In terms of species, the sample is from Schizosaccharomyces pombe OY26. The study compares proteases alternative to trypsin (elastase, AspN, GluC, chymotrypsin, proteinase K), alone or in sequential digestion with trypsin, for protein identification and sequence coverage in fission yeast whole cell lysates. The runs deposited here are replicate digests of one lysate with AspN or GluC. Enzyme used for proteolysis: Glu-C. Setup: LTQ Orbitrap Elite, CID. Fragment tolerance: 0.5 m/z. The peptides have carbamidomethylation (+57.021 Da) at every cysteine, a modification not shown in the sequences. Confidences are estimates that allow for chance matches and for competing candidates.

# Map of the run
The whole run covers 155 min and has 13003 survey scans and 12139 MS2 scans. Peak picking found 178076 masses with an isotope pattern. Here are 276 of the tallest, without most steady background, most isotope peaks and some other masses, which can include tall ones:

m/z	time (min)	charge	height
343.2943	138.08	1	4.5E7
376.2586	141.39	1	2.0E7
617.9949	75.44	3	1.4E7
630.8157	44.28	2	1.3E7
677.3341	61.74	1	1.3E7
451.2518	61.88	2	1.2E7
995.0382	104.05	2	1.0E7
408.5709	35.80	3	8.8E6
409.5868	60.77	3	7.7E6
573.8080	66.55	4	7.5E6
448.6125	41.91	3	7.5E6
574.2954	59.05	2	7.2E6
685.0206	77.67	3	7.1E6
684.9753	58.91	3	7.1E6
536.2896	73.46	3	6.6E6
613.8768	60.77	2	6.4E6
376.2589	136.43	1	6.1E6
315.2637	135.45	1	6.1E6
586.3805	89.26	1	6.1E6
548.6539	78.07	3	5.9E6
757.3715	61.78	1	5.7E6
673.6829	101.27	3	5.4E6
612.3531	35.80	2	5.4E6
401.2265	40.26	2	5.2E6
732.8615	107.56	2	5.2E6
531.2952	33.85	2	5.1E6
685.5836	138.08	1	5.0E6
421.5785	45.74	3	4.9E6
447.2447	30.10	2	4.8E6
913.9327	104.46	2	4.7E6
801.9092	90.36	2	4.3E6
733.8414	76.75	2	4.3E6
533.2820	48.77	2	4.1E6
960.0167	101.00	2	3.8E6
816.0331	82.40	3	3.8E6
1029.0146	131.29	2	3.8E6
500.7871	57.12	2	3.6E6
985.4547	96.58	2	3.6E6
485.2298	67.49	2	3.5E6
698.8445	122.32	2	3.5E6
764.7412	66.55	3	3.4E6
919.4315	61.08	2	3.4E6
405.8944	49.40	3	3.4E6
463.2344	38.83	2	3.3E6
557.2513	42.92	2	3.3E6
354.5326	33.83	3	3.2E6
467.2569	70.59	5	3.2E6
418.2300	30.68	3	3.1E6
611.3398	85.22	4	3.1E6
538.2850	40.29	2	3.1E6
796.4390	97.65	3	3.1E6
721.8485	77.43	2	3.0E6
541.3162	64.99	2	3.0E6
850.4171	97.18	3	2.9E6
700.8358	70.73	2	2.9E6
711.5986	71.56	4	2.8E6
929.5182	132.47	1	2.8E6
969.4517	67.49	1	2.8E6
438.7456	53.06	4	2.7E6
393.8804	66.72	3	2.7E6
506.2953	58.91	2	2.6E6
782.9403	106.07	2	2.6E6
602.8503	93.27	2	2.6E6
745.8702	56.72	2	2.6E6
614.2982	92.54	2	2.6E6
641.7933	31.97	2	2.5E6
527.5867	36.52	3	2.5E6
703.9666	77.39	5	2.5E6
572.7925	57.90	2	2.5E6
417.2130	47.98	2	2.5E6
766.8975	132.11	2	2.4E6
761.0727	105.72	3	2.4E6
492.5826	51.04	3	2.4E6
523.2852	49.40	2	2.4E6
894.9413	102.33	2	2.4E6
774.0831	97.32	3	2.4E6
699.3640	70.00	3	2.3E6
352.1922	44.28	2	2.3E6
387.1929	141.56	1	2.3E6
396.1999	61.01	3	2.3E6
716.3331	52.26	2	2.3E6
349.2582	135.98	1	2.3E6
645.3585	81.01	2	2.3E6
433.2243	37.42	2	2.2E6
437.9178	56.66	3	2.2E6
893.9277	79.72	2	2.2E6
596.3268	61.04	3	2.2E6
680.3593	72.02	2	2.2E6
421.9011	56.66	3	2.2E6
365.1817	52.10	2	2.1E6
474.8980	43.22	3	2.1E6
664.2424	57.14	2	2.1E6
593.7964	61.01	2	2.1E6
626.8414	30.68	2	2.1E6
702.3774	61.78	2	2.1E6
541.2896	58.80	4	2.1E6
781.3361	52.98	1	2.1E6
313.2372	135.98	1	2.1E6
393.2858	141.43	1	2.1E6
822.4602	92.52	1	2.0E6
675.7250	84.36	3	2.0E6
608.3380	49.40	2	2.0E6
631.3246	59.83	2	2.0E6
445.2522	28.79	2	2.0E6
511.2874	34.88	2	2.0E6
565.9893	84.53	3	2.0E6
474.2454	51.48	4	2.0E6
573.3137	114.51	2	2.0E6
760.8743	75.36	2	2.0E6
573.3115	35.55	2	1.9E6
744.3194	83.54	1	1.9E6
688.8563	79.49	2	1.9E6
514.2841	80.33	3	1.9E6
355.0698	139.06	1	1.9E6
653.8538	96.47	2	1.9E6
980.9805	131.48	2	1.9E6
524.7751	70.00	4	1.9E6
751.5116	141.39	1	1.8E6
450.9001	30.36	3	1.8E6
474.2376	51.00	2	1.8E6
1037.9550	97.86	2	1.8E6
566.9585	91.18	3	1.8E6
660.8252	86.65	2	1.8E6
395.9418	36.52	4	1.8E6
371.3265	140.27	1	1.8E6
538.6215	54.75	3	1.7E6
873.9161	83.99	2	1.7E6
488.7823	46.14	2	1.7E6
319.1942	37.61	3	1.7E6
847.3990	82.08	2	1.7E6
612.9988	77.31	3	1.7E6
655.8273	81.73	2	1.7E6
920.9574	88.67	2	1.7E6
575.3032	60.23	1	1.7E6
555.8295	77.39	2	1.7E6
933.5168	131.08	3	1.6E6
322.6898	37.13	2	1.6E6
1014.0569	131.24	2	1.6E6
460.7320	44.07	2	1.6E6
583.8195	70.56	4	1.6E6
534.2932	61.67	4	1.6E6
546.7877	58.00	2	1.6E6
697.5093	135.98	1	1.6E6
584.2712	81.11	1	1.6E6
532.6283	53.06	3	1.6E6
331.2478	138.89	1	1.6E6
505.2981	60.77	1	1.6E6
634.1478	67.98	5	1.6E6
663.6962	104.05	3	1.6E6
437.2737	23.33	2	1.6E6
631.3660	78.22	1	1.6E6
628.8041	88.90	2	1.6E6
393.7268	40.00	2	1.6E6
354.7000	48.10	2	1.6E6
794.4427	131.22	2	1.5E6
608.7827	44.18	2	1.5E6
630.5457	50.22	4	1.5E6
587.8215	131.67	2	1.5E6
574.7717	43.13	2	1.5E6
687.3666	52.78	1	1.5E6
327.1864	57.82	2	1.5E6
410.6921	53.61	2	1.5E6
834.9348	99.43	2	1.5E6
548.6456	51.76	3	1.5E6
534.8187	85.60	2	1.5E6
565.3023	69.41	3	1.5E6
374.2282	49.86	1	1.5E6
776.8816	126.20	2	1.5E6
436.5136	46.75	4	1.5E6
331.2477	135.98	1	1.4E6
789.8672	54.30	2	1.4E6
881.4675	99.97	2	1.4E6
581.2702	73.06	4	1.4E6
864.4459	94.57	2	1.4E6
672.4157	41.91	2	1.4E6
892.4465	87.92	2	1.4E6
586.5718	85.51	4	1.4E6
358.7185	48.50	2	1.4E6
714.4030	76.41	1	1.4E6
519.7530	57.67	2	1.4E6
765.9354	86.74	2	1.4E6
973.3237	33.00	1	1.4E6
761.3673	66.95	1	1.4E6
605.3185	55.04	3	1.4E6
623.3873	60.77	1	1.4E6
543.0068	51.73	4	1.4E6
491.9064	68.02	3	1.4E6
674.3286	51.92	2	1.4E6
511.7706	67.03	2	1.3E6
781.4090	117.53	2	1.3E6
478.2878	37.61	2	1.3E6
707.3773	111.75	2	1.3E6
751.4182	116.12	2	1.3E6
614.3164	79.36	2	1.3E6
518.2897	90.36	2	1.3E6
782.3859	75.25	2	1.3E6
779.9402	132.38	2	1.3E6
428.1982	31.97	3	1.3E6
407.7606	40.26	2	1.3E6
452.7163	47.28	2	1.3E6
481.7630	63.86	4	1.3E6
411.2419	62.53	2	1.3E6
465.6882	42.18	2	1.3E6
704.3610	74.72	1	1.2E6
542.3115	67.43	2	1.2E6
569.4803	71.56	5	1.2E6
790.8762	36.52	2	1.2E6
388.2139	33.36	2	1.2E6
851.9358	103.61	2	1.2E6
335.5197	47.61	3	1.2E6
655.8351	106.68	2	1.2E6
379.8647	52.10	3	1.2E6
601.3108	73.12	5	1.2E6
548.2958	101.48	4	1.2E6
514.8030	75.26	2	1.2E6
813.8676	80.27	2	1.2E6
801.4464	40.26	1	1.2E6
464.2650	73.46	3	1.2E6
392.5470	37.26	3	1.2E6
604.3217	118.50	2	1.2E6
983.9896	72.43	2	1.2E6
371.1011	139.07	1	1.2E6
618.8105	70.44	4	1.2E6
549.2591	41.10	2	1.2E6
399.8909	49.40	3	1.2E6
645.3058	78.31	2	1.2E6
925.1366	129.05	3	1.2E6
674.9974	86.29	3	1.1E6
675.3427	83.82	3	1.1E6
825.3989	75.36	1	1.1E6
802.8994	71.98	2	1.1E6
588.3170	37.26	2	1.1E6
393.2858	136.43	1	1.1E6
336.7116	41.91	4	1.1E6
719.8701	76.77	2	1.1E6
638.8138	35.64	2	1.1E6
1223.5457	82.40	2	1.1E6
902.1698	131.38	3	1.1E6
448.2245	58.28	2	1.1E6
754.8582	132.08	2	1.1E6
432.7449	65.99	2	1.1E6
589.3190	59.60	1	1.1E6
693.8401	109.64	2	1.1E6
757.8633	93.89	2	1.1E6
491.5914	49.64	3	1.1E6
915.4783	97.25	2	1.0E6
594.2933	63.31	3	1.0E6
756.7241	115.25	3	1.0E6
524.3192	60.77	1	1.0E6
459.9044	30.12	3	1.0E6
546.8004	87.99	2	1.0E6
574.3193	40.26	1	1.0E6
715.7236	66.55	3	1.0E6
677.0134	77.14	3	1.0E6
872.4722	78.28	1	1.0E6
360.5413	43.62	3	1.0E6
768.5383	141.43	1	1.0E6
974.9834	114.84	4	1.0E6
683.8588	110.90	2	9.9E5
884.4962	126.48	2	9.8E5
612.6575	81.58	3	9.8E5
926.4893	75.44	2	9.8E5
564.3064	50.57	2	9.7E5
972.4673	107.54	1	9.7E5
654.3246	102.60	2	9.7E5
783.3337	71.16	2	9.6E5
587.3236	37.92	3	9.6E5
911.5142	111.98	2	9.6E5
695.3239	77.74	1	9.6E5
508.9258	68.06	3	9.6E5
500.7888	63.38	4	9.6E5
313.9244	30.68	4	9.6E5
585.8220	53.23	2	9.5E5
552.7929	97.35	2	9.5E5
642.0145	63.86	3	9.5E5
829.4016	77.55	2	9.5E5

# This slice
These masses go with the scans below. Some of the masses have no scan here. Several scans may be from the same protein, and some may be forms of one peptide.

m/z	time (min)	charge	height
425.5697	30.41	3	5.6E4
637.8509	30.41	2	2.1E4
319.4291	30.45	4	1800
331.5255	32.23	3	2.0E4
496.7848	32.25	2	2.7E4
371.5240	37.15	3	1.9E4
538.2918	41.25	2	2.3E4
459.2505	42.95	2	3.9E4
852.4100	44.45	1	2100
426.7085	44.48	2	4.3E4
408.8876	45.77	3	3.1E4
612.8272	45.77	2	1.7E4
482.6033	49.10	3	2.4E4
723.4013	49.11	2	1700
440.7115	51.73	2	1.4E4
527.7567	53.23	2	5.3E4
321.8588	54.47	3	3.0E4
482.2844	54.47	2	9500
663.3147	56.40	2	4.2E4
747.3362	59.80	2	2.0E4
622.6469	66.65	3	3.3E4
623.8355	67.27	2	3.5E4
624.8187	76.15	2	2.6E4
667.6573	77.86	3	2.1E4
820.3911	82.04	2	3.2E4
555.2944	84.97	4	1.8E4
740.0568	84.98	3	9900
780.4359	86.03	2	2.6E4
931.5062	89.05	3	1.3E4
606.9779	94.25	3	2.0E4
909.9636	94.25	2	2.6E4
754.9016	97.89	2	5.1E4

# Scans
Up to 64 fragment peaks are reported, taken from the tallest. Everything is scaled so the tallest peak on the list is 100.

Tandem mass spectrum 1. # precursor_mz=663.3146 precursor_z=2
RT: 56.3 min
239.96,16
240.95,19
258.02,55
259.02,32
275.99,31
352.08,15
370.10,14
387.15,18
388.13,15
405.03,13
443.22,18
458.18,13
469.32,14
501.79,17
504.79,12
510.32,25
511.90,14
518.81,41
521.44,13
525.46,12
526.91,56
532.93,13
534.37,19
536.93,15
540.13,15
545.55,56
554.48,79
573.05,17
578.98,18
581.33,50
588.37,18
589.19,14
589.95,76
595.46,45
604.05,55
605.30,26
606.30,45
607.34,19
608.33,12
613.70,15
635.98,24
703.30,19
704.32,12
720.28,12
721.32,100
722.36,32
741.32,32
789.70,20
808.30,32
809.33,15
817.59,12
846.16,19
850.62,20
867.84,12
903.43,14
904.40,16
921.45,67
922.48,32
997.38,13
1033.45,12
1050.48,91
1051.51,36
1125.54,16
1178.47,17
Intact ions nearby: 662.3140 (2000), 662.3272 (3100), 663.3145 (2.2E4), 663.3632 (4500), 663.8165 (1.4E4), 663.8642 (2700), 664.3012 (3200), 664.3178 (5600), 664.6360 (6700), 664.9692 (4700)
Peak identities: 275.99 is y2 +QE | 405.03 is y3 +E | 605.30 is y5 +SL | 720.28 is y6 +D | 997.38 is y8 +NY | 1125.54 is y9 +K | 443.22 is b4 | 606.30 is b5 +Y | 721.32 is b6 +D | 808.30 is b7 +S | 921.45 is b8 +L | 1050.48 is b9 +E | 1178.47 is b10 +Q | 589.95 is b10^2 | 387.15 is y3-H2O | 703.30 is b6-H2O | 903.43 is b8-H2O | 904.40 is b8-NH3 | 1033.45 is b9-NH3 | 607.34 is b5 M+1 | 722.36 is b6 M+1 | 809.33 is b7 M+1 | 922.48 is b8 M+1 | 1051.51 is b9 M+1
Match: LSKNYDSLEQE
Chance of being right: 0.99

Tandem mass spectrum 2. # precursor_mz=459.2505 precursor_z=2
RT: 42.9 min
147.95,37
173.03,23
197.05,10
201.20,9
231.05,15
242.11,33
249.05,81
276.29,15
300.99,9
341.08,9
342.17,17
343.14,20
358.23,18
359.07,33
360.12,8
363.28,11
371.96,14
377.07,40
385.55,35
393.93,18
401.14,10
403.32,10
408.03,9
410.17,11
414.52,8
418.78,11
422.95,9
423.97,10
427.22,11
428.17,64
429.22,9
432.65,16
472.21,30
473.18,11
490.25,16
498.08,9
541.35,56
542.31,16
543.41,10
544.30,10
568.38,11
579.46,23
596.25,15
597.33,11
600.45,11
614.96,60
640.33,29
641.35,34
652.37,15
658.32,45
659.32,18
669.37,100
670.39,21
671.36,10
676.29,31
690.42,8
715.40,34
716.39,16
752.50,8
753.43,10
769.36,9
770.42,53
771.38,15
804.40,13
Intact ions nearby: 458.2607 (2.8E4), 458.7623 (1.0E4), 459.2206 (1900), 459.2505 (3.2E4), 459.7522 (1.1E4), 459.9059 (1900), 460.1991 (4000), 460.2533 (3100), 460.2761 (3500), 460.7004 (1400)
Peak identities: 147.95 is y1 +E | 249.05 is y2 +T | 377.07 is y3 +Q | 490.25 is y4 +L | 676.29 is y6 +GE | 804.40 is y7 +K | 242.11 is b2 +LK | 428.17 is b4 +GE | 541.35 is b5 +L | 669.37 is b6 +Q | 770.42 is b7 +T | 231.05 is y2-H2O | 410.17 is b4-H2O | 752.50 is b7-H2O | 429.22 is b4 M+1 | 542.31 is b5 M+1 | 670.39 is b6 M+1 | 771.38 is b7 M+1
Match: LKGELQTE
Chance of being right: 0.99

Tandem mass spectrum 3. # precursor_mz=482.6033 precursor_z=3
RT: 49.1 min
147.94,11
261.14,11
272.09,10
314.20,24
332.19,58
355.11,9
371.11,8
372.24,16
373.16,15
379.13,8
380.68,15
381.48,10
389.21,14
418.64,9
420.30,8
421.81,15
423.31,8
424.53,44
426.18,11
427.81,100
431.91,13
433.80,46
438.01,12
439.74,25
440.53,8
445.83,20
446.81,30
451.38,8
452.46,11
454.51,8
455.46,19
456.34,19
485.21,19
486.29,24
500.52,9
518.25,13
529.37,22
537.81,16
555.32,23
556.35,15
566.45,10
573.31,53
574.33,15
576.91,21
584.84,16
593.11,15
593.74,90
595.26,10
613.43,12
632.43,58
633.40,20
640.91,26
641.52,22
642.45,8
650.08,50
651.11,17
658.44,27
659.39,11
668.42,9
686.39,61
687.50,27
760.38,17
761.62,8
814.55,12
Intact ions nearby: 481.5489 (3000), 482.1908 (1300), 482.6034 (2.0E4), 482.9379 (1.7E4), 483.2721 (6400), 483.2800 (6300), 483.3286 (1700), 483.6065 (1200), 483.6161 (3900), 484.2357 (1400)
Peak identities: 147.94 is y1 +E | 261.14 is y2 +L | 389.21 is y3 +K | 518.25 is y4 +E | 632.43 is y5 +N | 760.38 is y6 +K | 380.68 is y6^2 | 272.09 is b2 +RD | 486.29 is b4 +TL | 573.31 is b5 +S | 686.39 is b6 +I | 814.55 is b7 +K | 529.37 is b9^2 +NE | 593.74 is b10^2 +K | 650.08 is b11^2 +L | 433.80 is b11^3 | 371.11 is y3-H2O | 555.32 is b5-H2O | 574.33 is b5 M+1 | 633.40 is y5 M+1 | 687.50 is b6 M+1
Match: RDTLSIKNEKLE
Chance of being right: 0.99

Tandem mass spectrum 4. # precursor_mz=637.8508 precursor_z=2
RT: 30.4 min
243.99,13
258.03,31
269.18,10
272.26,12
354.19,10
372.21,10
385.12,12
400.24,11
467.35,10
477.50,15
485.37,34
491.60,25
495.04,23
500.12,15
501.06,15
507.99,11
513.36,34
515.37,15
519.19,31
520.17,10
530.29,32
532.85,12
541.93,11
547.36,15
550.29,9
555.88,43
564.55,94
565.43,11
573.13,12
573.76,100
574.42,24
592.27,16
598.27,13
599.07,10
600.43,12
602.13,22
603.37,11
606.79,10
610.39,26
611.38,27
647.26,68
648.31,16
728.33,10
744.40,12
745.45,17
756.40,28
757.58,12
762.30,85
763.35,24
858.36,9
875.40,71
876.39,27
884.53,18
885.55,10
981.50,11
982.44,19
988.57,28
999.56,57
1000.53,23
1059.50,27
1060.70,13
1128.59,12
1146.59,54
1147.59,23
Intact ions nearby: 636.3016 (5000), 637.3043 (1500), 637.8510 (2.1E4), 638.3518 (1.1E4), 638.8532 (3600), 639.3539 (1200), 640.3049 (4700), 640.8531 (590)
Peak identities: 519.19 is y4 | 647.26 is y5 +K | 762.30 is y6 +D | 875.40 is y7 +I | 988.57 is y8 +L | 1059.50 is y9 +A | 530.29 is y9^2 | 1146.59 is y10 +S | 573.76 is y10^2 | 400.24 is b4 | 513.36 is b5 +I | 756.40 is b7 +DK | 884.53 is b8 +K | 999.56 is b9 +D | 258.03 is y2-H2O | 858.36 is y7-NH3 | 1128.59 is y10-H2O | 269.18 is b3-H2O | 610.39 is b6-H2O | 611.38 is b6-NH3 | 981.50 is b9-H2O | 982.44 is b9-NH3 | 372.21 is a4 | 520.17 is y4 M+1 | 648.31 is y5 M+1 | 757.58 is b7 M+1 | 763.35 is y6 M+1 | 876.39 is y7 M+1 | 885.55 is b8 M+1 | 1000.53 is b9 M+1 | 1060.70 is y9 M+1 | 1147.59 is y10 M+1
Match: KSALIDKKDQE
Chance of being right: 0.99

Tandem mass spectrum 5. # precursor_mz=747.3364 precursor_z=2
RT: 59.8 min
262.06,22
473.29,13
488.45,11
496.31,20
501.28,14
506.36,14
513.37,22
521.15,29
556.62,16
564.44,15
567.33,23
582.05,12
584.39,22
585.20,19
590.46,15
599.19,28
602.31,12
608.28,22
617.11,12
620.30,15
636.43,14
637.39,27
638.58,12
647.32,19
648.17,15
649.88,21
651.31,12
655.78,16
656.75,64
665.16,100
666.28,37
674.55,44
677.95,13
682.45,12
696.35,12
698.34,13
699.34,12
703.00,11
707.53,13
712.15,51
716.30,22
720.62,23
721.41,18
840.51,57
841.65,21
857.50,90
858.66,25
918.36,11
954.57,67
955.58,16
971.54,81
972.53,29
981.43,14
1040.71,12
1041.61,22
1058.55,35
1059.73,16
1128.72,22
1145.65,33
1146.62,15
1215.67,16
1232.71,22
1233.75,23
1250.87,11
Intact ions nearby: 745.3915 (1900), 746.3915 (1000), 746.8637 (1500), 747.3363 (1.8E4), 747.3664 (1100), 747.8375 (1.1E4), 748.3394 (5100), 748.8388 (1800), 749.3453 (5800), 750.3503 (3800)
Peak identities: 262.06 is y2 +NE | 637.39 is y6 | 981.43 is y9 +ACL | 513.37 is b4 | 584.39 is b5 +A | 857.50 is b7 +CL | 971.54 is b8 +N | 1058.55 is b9 +S | 1145.65 is b10 +S | 1232.71 is b11 +S | 620.30 is y6-NH3 | 496.31 is b4-NH3 | 567.33 is b5-NH3 | 840.51 is b7-NH3 | 954.57 is b8-NH3 | 1041.61 is b9-NH3 | 1215.67 is b11-NH3 | 638.58 is y6 M+1 | 841.65 is b7-NH3 M+1 | 858.66 is b7 M+1 | 955.58 is b8-NH3 M+1 | 972.53 is b8 M+1 | 1059.73 is b9 M+1 | 1146.62 is b10 M+1
Match: QDLRACLNSSSNE
Chance of being right: 0.99

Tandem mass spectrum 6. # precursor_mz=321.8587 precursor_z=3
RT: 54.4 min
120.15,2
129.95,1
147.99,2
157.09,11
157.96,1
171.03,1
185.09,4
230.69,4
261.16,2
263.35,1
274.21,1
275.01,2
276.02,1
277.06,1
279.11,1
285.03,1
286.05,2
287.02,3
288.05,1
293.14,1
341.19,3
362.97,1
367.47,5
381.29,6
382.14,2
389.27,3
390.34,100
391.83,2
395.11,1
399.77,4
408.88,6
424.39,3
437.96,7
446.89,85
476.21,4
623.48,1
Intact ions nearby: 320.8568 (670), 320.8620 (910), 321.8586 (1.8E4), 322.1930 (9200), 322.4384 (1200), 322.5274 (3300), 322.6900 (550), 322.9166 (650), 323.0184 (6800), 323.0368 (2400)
Peak identities: 147.99 is y1 +E | 261.16 is y2 +L | 389.27 is y3 +K | 476.21 is y4 +S | 390.34 is y6^2 +RF | 446.89 is y7^2 +L | 185.09 is b2 +AL | 341.19 is b3 +R | 408.88 is b7^2 | 381.29 is y6-H2O^2 | 399.77 is b7-H2O^2 | 157.09 is a2 | 120.15 is Imm-F
Match: ALRFSKLE
Chance of being right: 0.99

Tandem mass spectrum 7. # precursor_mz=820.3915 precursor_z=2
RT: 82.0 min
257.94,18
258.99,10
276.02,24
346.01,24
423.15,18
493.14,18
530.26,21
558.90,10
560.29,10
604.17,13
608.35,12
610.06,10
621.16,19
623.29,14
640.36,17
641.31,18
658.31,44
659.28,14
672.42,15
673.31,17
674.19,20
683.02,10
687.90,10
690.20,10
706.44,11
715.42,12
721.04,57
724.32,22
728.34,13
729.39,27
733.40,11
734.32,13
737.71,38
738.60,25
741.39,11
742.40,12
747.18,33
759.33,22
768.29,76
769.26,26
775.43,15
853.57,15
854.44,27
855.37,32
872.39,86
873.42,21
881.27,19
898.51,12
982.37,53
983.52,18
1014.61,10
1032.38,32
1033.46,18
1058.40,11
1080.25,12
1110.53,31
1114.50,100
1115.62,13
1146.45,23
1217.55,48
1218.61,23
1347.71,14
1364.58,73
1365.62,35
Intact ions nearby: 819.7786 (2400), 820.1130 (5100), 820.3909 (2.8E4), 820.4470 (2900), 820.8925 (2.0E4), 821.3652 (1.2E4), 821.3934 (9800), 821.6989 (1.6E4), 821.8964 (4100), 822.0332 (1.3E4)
Peak identities: 276.02 is y2 +QE | 423.15 is y3 +F | 608.35 is y5 +NA | 768.29 is y6 +C | 881.27 is y7 +L | 982.37 is y8 +T | 1110.53 is y9 +Q | 530.26 is b5 | 658.31 is b6 +Q | 759.33 is b7 +T | 872.39 is b8 +L | 1032.38 is b9 +C | 1146.45 is b10 +N | 1217.55 is b11 +A | 1364.58 is b12 +F | 640.36 is b6-H2O | 641.31 is b6-NH3 | 741.39 is b7-H2O | 742.40 is b7-NH3 | 854.44 is b8-H2O | 855.37 is b8-NH3 | 659.28 is b6 M+1 | 769.26 is y6 M+1 | 873.42 is b8 M+1 | 983.52 is y8 M+1 | 1033.46 is b9 M+1 | 1218.61 is b11 M+1 | 1365.62 is b12 M+1
Match: SKNSLQTLCNAFQE
Chance of being right: 0.99

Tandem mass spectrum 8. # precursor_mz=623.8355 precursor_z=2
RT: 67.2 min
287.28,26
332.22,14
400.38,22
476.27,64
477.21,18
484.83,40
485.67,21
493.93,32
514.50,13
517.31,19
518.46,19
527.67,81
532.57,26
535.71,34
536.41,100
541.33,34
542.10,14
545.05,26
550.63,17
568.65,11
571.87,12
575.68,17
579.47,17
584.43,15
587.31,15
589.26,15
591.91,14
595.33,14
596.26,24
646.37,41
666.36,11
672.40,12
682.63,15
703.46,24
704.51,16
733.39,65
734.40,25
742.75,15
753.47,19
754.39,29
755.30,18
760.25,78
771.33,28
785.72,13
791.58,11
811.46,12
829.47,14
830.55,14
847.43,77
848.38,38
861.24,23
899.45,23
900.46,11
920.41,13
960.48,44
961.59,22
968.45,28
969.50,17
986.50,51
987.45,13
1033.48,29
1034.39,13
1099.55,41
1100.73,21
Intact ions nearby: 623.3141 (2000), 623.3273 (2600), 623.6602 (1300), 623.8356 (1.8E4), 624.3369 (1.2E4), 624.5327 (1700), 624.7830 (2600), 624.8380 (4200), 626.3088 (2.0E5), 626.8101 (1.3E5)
Peak identities: 476.27 is y4 | 589.26 is y5 +L | 646.37 is y6 +G | 733.39 is y7 +S | 847.43 is y8 +N | 960.48 is y9 +L | 771.33 is b8 | 899.45 is b9 +K | 986.50 is b10 +S | 493.93 is b10^2 | 1099.55 is b11 +L | 753.47 is b8-H2O | 754.39 is b8-NH3 | 968.45 is b10-H2O | 477.21 is y4 M+1 | 734.40 is y7 M+1 | 755.30 is b8-NH3 M+1 | 848.38 is y8 M+1 | 900.46 is b9 M+1 | 961.59 is y9 M+1 | 987.45 is b10 M+1 | 1100.73 is b11 M+1
Match: SAQLNSGLKSLE
Chance of being right: 0.99

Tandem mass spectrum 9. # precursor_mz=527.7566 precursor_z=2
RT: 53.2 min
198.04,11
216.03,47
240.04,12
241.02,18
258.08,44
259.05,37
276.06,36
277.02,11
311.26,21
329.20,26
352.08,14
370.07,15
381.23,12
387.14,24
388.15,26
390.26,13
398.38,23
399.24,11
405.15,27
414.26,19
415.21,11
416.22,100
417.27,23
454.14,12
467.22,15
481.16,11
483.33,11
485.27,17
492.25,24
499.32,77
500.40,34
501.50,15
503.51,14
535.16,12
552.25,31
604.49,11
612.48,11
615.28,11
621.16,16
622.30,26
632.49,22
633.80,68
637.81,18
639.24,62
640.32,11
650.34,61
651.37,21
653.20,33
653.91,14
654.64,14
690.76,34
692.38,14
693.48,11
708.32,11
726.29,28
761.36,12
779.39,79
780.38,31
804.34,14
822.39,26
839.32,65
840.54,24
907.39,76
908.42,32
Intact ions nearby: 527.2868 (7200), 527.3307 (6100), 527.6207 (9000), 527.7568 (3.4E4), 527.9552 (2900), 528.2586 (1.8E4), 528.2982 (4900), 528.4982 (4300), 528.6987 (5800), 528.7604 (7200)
Peak identities: 276.06 is y2 +QE | 405.15 is y3 +E | 552.25 is y4 +F | 639.24 is y5 +S | 726.29 is y6 +S | 839.32 is y7 +L | 216.03 is b2 +SK | 329.20 is b3 +L | 416.22 is b4 +S | 650.34 is b6 +SF | 779.39 is b7 +E | 907.39 is b8 +Q | 387.14 is y3-H2O | 388.15 is y3-NH3 | 535.16 is y4-NH3 | 198.04 is b2-H2O | 311.26 is b3-H2O | 485.27 is b5-H2O | 761.36 is b7-H2O | 622.30 is a6 or y5-NH3 | 417.27 is b4 M+1 | 640.32 is y5 M+1 | 651.37 is b6 M+1 | 780.38 is b7 M+1 | 908.42 is b8 M+1
Match: SKLSSFEQE
Chance of being right: 0.99

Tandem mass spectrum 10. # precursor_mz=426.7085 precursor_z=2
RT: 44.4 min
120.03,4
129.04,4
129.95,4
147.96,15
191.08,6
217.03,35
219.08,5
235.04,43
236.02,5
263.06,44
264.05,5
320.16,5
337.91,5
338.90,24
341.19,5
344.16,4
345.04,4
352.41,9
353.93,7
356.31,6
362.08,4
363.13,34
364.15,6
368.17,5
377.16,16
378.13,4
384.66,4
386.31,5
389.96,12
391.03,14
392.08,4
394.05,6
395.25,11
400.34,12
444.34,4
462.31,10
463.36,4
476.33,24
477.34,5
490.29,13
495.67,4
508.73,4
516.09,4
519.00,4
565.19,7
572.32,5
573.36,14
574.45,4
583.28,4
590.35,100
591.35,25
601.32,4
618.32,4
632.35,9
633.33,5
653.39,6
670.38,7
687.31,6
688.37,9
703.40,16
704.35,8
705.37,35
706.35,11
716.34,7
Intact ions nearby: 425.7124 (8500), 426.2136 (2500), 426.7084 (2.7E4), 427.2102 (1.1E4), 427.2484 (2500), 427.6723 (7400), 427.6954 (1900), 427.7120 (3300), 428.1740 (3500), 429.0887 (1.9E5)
Peak identities: 147.96 is y1 +E | 363.13 is y3 +KS | 476.33 is y4 +L | 590.35 is y5 +N | 705.37 is y6 +D | 263.06 is b2 +FD | 377.16 is b3 +N | 490.29 is b4 +L | 618.32 is b5 +K | 572.32 is y5-H2O | 573.36 is y5-NH3 | 601.32 is b5-NH3 | 235.04 is y2 or a2 | 688.37 is b6-NH3 or y6-NH3 | 364.15 is y3 M+1 | 378.13 is b3 M+1 | 477.34 is y4 M+1 | 574.45 is y5-NH3 M+1 | 591.35 is y5 M+1 | 706.35 is y6 M+1
Match: FDNLKSE
Chance of being right: 0.99

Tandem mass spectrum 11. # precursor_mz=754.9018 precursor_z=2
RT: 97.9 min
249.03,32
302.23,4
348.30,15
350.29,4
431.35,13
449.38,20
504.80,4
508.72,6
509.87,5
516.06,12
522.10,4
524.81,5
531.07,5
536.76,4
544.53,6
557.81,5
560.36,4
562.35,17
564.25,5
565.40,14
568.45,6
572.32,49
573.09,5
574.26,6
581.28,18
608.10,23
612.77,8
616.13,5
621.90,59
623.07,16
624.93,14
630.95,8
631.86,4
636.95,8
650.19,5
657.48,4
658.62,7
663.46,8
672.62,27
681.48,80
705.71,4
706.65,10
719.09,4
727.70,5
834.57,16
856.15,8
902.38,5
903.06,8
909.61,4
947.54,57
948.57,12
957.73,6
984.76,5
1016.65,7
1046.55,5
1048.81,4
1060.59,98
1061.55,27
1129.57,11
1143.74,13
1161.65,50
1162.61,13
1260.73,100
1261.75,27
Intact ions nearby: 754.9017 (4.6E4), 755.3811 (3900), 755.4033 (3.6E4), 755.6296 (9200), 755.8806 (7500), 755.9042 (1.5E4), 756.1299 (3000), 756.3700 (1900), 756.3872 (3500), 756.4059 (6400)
Peak identities: 249.03 is y2 +TE | 348.30 is y3 +V | 449.38 is y4 +T | 562.35 is y5 +L | 1046.55 is y9 | 350.29 is b3 +AYD | 834.57 is b7 | 947.54 is b8 +L | 1060.59 is b9 +L | 1161.65 is b10 +T | 581.28 is b10^2 | 1260.73 is b11 +V | 630.95 is b11^2 | 681.48 is b12^2 +T | 431.35 is y4-H2O | 657.48 is y6-H2O | 1143.74 is b10-H2O | 948.57 is b8 M+1 | 1061.55 is b9 M+1 | 1162.61 is b10 M+1 | 1261.75 is b11 M+1
Match: AYDLSRQLLTVTE
Chance of being right: 0.99

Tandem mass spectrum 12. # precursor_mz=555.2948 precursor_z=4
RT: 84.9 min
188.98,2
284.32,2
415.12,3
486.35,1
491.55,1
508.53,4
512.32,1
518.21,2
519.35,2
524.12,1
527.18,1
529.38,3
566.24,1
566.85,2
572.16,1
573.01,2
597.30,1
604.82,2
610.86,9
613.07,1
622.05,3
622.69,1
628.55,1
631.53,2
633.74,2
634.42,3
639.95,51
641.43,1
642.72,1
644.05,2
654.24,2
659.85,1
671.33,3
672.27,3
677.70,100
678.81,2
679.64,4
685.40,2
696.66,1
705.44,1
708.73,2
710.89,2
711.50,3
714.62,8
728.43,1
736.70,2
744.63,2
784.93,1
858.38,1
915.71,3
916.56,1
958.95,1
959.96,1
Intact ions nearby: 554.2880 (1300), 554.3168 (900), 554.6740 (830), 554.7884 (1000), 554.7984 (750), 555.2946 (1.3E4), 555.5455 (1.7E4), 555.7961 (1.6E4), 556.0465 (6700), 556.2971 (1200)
Peak identities: 631.53 is y5 | 622.05 is y10^2 | 415.12 is y10^3 | 679.64 is y11^2 +D | 736.70 is y12^2 +N | 639.95 is y16^3 | 677.70 is y17^3 +L | 711.50 is y18^3 +T
Match: STLSDENNDLRTKLLKLEE
Chance of being right: 0.98

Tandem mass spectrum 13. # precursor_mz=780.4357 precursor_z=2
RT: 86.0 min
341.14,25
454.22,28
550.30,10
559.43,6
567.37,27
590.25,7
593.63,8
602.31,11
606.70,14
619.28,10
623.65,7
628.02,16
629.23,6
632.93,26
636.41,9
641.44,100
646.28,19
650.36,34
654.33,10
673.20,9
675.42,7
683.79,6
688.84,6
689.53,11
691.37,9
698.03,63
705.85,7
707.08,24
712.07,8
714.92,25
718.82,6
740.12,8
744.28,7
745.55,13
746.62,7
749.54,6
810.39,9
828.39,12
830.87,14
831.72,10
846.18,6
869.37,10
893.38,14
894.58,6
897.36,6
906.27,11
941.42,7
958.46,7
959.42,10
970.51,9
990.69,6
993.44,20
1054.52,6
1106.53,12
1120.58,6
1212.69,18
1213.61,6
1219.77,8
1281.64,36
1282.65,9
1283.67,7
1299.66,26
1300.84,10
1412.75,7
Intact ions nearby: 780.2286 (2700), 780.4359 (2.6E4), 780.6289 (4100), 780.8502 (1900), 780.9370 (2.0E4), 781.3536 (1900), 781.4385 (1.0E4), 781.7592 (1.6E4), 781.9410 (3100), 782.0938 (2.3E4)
Peak identities: 590.25 is y5 | 691.37 is y6 +T | 906.27 is y8 +SQ | 993.44 is y9 +S | 1106.53 is y10 +I | 341.14 is b3 +NLL | 454.22 is b4 +L | 567.37 is b5 +I | 654.33 is b6 +S | 869.37 is b8 +SQ | 970.51 is b9 +T | 1212.69 is b11 +NK | 1299.66 is b12 +S | 650.36 is b12^2 | 1412.75 is b13 +L | 707.08 is b13^2 | 550.30 is b5-NH3 | 636.41 is b6-H2O | 1281.64 is b12-H2O | 641.44 is b12-H2O^2 | 698.03 is b13-H2O^2 | 1213.61 is b11 M+1 | 1300.84 is b12 M+1
Match: NLLLISSQTNKSLE
Chance of being right: 0.99

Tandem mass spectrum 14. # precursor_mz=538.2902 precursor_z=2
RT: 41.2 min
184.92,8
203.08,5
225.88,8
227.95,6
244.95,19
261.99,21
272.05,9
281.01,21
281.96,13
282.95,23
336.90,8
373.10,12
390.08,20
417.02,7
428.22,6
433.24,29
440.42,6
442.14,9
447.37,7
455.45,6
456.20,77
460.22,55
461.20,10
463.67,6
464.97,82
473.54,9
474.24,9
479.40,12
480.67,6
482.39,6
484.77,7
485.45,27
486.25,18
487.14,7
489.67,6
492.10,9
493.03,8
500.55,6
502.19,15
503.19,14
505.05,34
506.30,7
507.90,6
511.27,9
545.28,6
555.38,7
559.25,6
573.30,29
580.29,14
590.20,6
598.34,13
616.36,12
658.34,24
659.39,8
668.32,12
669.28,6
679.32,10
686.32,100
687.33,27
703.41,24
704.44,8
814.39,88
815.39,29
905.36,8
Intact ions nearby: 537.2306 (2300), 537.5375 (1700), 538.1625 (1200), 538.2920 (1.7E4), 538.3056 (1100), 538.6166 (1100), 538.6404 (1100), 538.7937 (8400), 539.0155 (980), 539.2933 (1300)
Compared with scan 3, this peptide measures about 370.22 Da lighter. Recurring here: scan 3's b2, b5, b6 and b7. Moved by the same mass, divided by the ion's charge: scan 3's b11^2 to 464.97 (b8^2 here), y5 to 261.99 (y2 here), y6 to 390.08 (y3 here).
Peak identities: 261.99 is y2 +NE | 390.08 is y3 +K | 503.19 is y4 +I | 590.20 is y5 +S | 703.41 is y6 +L | 460.22 is y8^2 +DT | 272.05 is b2 +RD | 373.10 is b3 +T | 573.30 is b5 +LS | 686.32 is b6 +I | 814.39 is b7 +K | 464.97 is b8^2 +N | 668.32 is b6-H2O | 545.28 is a5 | 658.34 is a6 | 687.33 is b6 M+1 | 704.44 is y6 M+1 | 815.39 is b7 M+1
Match: RDTLSIKNE
Chance of being right: 0.99

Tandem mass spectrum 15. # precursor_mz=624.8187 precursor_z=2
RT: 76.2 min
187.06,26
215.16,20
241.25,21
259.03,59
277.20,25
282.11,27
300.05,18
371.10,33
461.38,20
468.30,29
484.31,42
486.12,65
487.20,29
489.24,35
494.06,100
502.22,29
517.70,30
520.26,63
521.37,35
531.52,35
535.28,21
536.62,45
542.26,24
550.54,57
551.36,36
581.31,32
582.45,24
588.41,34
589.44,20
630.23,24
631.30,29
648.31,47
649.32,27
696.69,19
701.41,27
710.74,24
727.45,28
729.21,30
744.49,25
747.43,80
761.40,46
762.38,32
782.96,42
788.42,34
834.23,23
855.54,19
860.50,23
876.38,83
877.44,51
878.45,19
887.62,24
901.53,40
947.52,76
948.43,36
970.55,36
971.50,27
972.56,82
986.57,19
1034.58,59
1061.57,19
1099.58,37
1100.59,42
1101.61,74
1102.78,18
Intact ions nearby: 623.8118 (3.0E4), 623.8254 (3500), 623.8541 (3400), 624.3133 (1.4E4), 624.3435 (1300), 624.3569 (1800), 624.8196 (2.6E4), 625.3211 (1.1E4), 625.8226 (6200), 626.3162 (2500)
Peak identities: 277.20 is y2 +EE | 461.38 is y4 +LA | 747.43 is y7 +KAS | 860.50 is y8 +I | 947.52 is y9 +S | 1034.58 is y10 +S | 517.70 is y10^2 | 215.16 is b2 +DV | 502.22 is b5 +SSI | 630.23 is b6 +K | 701.41 is b7 +A | 788.42 is b8 +S | 901.53 is b9 +L | 972.56 is b10 +A | 1101.61 is b11 +E | 484.31 is b5-H2O | 187.06 is a2 | 948.43 is y9 M+1 | 1102.78 is b11 M+1
Match: DVSSIKASLAEE
Chance of being right: 0.99

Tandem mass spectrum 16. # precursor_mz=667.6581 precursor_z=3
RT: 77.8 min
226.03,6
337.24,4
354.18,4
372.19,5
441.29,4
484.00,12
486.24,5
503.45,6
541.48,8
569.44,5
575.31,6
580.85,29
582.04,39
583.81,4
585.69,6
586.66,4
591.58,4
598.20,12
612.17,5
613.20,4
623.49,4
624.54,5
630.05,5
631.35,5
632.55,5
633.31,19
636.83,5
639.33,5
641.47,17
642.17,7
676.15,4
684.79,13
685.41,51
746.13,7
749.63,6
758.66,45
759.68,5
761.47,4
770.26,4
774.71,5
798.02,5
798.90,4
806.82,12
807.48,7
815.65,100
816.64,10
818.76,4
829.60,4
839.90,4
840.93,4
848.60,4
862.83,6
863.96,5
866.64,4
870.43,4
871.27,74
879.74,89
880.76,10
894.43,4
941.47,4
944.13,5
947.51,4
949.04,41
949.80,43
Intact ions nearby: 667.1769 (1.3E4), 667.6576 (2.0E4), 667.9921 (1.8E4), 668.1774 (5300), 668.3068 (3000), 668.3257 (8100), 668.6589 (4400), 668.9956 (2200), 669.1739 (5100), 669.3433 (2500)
Peak identities: 503.45 is y4 | 631.35 is y5 +K | 484.00 is y8^2 +TSF | 541.48 is y9^2 +D | 598.20 is y10^2 +L | 641.47 is y11^2 +S | 684.79 is y12^2 +S | 758.66 is y13^2 +F | 815.65 is y14^2 +N | 879.74 is y15^2 +Q | 944.13 is y16^2 +E | 372.19 is b3 +NEQ | 486.24 is b4 +N | 633.31 is b5 +F | 807.48 is b7 +SS | 580.85 is b15^3 or y15-H2O^3 | 806.82 is y14-H2O^2 or y14-NH3^2
Match: NEQNFSSLDTSFKKLNE
Chance of being right: 0.99

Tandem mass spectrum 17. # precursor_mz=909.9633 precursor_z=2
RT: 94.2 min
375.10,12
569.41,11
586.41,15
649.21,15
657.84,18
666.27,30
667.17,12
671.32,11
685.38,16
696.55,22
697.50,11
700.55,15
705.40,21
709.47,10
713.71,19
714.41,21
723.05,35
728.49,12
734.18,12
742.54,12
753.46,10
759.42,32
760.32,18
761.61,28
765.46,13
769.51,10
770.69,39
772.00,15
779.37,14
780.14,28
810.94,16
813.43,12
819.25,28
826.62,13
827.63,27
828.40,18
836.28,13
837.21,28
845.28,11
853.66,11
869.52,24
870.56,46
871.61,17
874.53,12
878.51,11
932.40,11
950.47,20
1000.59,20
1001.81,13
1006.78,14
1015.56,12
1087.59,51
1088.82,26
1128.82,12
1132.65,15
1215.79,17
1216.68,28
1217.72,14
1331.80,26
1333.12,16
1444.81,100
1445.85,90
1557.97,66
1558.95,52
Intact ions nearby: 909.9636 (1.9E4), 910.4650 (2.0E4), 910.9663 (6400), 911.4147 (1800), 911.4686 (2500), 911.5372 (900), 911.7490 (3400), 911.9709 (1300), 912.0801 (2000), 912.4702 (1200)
Peak identities: 375.10 is y3 +LNE | 759.42 is y6 +RDI | 1000.59 is y8 +LQ | 1087.59 is y9 +S | 1215.79 is y10 +Q | 932.40 is b9 | 1216.68 is b11 +QR | 1331.80 is b12 +D | 666.27 is b12^2 | 1444.81 is b13 +I | 723.05 is b13^2 | 1557.97 is b14 +L | 869.52 is y7-H2O | 714.41 is b7-H2O | 586.41 is b6-H2O or y5-NH3 | 760.32 is y6 M+1 | 1217.72 is b11 M+1 | 1445.85 is b13 M+1 | 1558.95 is b14 M+1
Match: STQSSLQSLQRDILNE
Chance of being right: 0.99

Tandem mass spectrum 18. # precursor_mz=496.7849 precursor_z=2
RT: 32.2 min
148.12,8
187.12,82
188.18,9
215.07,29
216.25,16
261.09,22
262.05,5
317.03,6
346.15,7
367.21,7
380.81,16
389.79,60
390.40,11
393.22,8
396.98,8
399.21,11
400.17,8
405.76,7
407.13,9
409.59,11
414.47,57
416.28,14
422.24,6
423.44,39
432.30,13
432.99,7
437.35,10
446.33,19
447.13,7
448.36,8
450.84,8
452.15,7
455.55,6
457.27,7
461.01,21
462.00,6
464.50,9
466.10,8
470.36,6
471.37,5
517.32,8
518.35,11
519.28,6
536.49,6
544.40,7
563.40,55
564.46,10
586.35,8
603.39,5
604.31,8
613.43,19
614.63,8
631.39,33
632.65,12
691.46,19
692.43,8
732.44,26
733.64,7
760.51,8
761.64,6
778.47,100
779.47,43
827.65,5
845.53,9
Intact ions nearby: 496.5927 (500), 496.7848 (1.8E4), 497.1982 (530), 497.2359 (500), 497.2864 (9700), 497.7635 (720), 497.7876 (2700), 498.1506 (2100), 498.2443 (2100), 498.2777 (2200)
Peak identities: 148.12 is y1 +E | 261.09 is y2 +L | 563.40 is y5 +SSK | 691.46 is y6 +K | 778.47 is y7 +S | 389.79 is y7^2 | 446.33 is y8^2 +L | 215.07 is b2 +TL | 517.32 is b5 +SKS | 604.31 is b6 +S | 732.44 is b7 +K | 845.53 is b8 +L | 423.44 is b8^2 | 760.51 is y7-H2O | 586.35 is b6-H2O | 827.65 is b8-H2O | 187.12 is a2 | 564.46 is y5 M+1 | 692.43 is y6 M+1 | 733.64 is b7 M+1 | 779.47 is y7 M+1
Match: TLSKSSKLE
Chance of being right: 0.99

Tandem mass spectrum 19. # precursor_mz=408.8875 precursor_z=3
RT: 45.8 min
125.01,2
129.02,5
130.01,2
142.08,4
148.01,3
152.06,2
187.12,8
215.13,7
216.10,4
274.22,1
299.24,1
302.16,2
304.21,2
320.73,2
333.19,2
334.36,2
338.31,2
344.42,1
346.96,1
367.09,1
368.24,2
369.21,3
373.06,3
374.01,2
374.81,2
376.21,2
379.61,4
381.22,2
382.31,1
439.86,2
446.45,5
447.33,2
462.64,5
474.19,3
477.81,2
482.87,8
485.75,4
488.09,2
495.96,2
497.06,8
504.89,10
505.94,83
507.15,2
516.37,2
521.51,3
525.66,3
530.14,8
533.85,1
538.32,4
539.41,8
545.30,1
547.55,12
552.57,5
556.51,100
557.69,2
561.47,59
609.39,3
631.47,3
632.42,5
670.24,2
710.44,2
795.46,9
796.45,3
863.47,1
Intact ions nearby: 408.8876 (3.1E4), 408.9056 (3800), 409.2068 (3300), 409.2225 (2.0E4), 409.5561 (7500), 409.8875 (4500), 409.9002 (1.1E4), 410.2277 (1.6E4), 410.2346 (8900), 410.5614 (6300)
Peak identities: 148.01 is y1 +E | 795.46 is y7 | 505.94 is y9^2 +SK | 556.51 is y10^2 +T | 215.13 is b2 +LT | 302.16 is b3 +S | 446.45 is b8^2 | 539.41 is b10^2 +GE | 497.06 is y9-H2O^2 | 547.55 is y10-H2O^2 | 530.14 is b10-H2O^2 | 187.12 is a2 | 796.45 is y7 M+1
Match: LTSKYGKLGEE
Chance of being right: 0.95

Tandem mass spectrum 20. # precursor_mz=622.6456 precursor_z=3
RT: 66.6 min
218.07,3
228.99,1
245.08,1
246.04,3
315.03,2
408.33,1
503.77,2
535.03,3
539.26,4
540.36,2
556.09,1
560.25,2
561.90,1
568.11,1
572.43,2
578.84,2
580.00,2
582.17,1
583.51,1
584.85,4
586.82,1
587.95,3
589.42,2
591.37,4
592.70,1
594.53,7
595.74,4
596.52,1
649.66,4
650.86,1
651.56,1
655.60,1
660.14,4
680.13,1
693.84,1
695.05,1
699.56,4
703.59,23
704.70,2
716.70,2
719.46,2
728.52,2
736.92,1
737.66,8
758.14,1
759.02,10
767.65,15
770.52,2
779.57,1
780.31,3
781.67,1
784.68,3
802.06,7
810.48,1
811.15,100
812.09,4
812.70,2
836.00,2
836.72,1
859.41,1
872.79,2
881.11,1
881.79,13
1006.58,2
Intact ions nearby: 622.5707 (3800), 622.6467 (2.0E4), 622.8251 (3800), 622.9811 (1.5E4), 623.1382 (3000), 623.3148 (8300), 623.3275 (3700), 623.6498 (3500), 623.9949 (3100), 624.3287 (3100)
Peak identities: 591.37 is y5 | 503.77 is y9^2 | 660.14 is y12^2 +QAI | 703.59 is y13^2 +S | 767.65 is y14^2 +Q | 811.15 is y15^2 +S | 584.85 is y16^3 +M | 246.04 is b2 +NM | 737.66 is b14-NH3^2 | 218.07 is a2
Match: NMSQSQAITSVKSKLDE
Chance of being right: 0.99

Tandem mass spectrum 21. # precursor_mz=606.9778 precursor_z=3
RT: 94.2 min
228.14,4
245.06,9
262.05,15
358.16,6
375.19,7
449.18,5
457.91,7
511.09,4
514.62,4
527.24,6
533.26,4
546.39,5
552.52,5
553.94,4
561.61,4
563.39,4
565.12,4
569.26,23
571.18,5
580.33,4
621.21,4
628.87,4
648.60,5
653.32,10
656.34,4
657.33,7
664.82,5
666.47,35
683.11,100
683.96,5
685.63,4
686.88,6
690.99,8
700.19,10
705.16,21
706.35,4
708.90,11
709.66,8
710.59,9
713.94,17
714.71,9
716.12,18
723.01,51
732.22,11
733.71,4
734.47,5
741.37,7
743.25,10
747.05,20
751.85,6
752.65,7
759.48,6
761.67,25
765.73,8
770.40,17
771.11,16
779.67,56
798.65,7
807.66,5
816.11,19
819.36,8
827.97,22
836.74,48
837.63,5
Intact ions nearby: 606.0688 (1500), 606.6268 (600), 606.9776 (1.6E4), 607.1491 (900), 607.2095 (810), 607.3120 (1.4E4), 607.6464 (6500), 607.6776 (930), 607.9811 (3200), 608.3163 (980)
Same neutral mass as scan 17, in a different charge state and at about the same time. Recurring here: scan 17's b12^2, b13^2, y3 and y6.
Peak identities: 262.05 is y2 +NE | 375.19 is y3 +L | 759.48 is y6 +RDI | 664.82 is y11^2 | 751.85 is y13^2 +SS | 816.11 is y14^2 +Q | 732.22 is b7 | 819.36 is b8 +S | 666.47 is b12^2 | 723.01 is b13^2 +I | 779.67 is b14^2 +L | 836.74 is b15^2 +N | 245.06 is y2-NH3 | 741.37 is y6-H2O | 713.94 is b13-H2O^2 | 770.40 is b14-H2O^2
Match: STQSSLQSLQRDILNE
Chance of being right: 0.99

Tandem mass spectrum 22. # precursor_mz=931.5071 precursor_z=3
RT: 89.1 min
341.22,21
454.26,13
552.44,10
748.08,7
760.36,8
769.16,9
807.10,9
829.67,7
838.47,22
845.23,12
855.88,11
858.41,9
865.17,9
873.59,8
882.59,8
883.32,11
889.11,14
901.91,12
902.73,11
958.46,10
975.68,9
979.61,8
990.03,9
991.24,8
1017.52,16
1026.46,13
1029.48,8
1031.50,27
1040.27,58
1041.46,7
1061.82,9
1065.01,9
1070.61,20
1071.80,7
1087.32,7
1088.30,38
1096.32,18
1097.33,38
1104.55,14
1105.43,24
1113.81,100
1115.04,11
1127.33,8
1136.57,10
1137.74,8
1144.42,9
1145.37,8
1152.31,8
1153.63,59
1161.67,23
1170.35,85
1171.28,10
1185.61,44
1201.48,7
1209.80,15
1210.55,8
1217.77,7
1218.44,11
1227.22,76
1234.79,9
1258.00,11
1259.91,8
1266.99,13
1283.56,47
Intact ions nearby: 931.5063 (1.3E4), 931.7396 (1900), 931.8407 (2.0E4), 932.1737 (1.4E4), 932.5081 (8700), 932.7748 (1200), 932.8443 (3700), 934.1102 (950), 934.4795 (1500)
Against scan 13, this peptide measures about 1232.64 Da heavier. Recurring here: that scan's b3 and b4. Shifted by that mass, divided by the ion's charge: that scan's b12^2 to 1266.99 (b22^2 here).
Peak identities: 552.44 is y4 | 1136.57 is y9 | 1026.46 is y17^2 | 1113.81 is y19^2 +SS | 1170.35 is y20^2 +I | 1283.56 is y22^2 +LL | 341.22 is b3 +NLL | 454.26 is b4 +L | 1065.01 is b19^2 | 1185.61 is b21^2 +LK | 1266.99 is b22^2 +Y | 882.59 is b23^3 +I | 1217.77 is y21-H2O^2 | 1137.74 is y9 M+1
Match: NLLLISSQTNKSLEDKTNQLKYIE
Chance of being right: 0.90

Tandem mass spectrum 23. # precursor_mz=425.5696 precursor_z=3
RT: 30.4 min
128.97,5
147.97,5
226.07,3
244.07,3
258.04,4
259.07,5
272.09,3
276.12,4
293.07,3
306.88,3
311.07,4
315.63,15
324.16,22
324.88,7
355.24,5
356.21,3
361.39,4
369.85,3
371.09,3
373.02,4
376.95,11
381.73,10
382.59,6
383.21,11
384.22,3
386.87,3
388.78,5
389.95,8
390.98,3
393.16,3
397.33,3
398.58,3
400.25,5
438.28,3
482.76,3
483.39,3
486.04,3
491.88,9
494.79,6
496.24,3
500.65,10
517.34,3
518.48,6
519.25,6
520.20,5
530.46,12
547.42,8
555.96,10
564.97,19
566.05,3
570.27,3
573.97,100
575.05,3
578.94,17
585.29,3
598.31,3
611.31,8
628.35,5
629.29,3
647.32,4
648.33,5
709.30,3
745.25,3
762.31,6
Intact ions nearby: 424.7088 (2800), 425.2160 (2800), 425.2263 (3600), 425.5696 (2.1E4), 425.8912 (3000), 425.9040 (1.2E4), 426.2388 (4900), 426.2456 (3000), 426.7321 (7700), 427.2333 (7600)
The same neutral mass as scan 4, at another charge and at about the same time. Shared peaks include scan 4's b4, y5, y6, y9^2 and y10^2.
Peak identities: 147.97 is y1 +E | 276.12 is y2 +Q | 647.32 is y5 +KKD | 324.16 is y5^2 | 762.31 is y6 +D | 381.73 is y6^2 | 530.46 is y9^2 +ALI | 573.97 is y10^2 +S | 400.25 is b4 | 628.35 is b6 +ID | 500.65 is b9^2 +KKD | 315.63 is y5-NH3^2 or y5-H2O^2 | 376.95 is b10^3 or y10-H2O^3 | 383.21 is b4-NH3 or y10^3 | 629.29 is b6 M+1
Match: KSALIDKKDQE
Chance of being right: 0.99

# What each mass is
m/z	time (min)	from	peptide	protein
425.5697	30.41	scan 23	KSALIDKKDQE	spo15
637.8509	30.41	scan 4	KSALIDKKDQE	spo15
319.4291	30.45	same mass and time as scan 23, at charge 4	KSALIDKKDQE	spo15
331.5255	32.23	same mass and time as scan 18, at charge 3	TLSKSSKLE	spo15
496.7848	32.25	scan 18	TLSKSSKLE	spo15
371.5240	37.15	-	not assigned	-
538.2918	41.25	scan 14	RDTLSIKNE	spo15
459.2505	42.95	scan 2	LKGELQTE	spo15
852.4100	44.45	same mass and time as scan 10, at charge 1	FDNLKSE	spo15
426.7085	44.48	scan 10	FDNLKSE	spo15
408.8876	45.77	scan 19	LTSKYGKLGEE	spo15
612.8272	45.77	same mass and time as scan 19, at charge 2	LTSKYGKLGEE	spo15
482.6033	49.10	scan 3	RDTLSIKNEKLE	spo15
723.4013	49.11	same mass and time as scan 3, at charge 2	RDTLSIKNEKLE	spo15
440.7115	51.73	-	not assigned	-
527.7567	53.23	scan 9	SKLSSFEQE	spo15
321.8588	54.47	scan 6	ALRFSKLE	spo15
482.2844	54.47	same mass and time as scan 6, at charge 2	ALRFSKLE	spo15
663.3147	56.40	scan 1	LSKNYDSLEQE	spo15
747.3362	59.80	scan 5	QDLRACLNSSSNE	spo15
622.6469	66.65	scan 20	NMSQSQAITSVKSKLDE	spo15
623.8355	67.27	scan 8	SAQLNSGLKSLE	spo15
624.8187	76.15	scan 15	DVSSIKASLAEE	spo15
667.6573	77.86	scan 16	NEQNFSSLDTSFKKLNE	spo15
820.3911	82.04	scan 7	SKNSLQTLCNAFQE	spo15
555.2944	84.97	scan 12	STLSDENNDLRTKLLKLEE	spo15
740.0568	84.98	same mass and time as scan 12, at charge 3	STLSDENNDLRTKLLKLEE	spo15
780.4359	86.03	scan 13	NLLLISSQTNKSLE	spo15
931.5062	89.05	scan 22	NLLLISSQTNKSLEDKTNQLKYIE	spo15
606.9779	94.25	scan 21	STQSSLQSLQRDILNE	spo15
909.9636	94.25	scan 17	STQSSLQSLQRDILNE	spo15
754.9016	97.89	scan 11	AYDLSRQLLTVTE	spo15

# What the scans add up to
- Scans 1, 2, 3, 4, 5, 6, 7, 8, 9, 10, 11, 12, 13, 14, 15, 16, 17, 18, 19, 20, 21, 22 and 23: 21 peptides of Sporulation-specific protein 15 (spo15, Q10411). These scans cover residues 203-215, 230-241, 331-349, 392-400, 465-477, 481-491, 508-523, 537-544, 575-588, 600-616, 654-672, 704-711, 890-912, 964-989, 1057-1080 and 1100-1110 of its 1957 residues.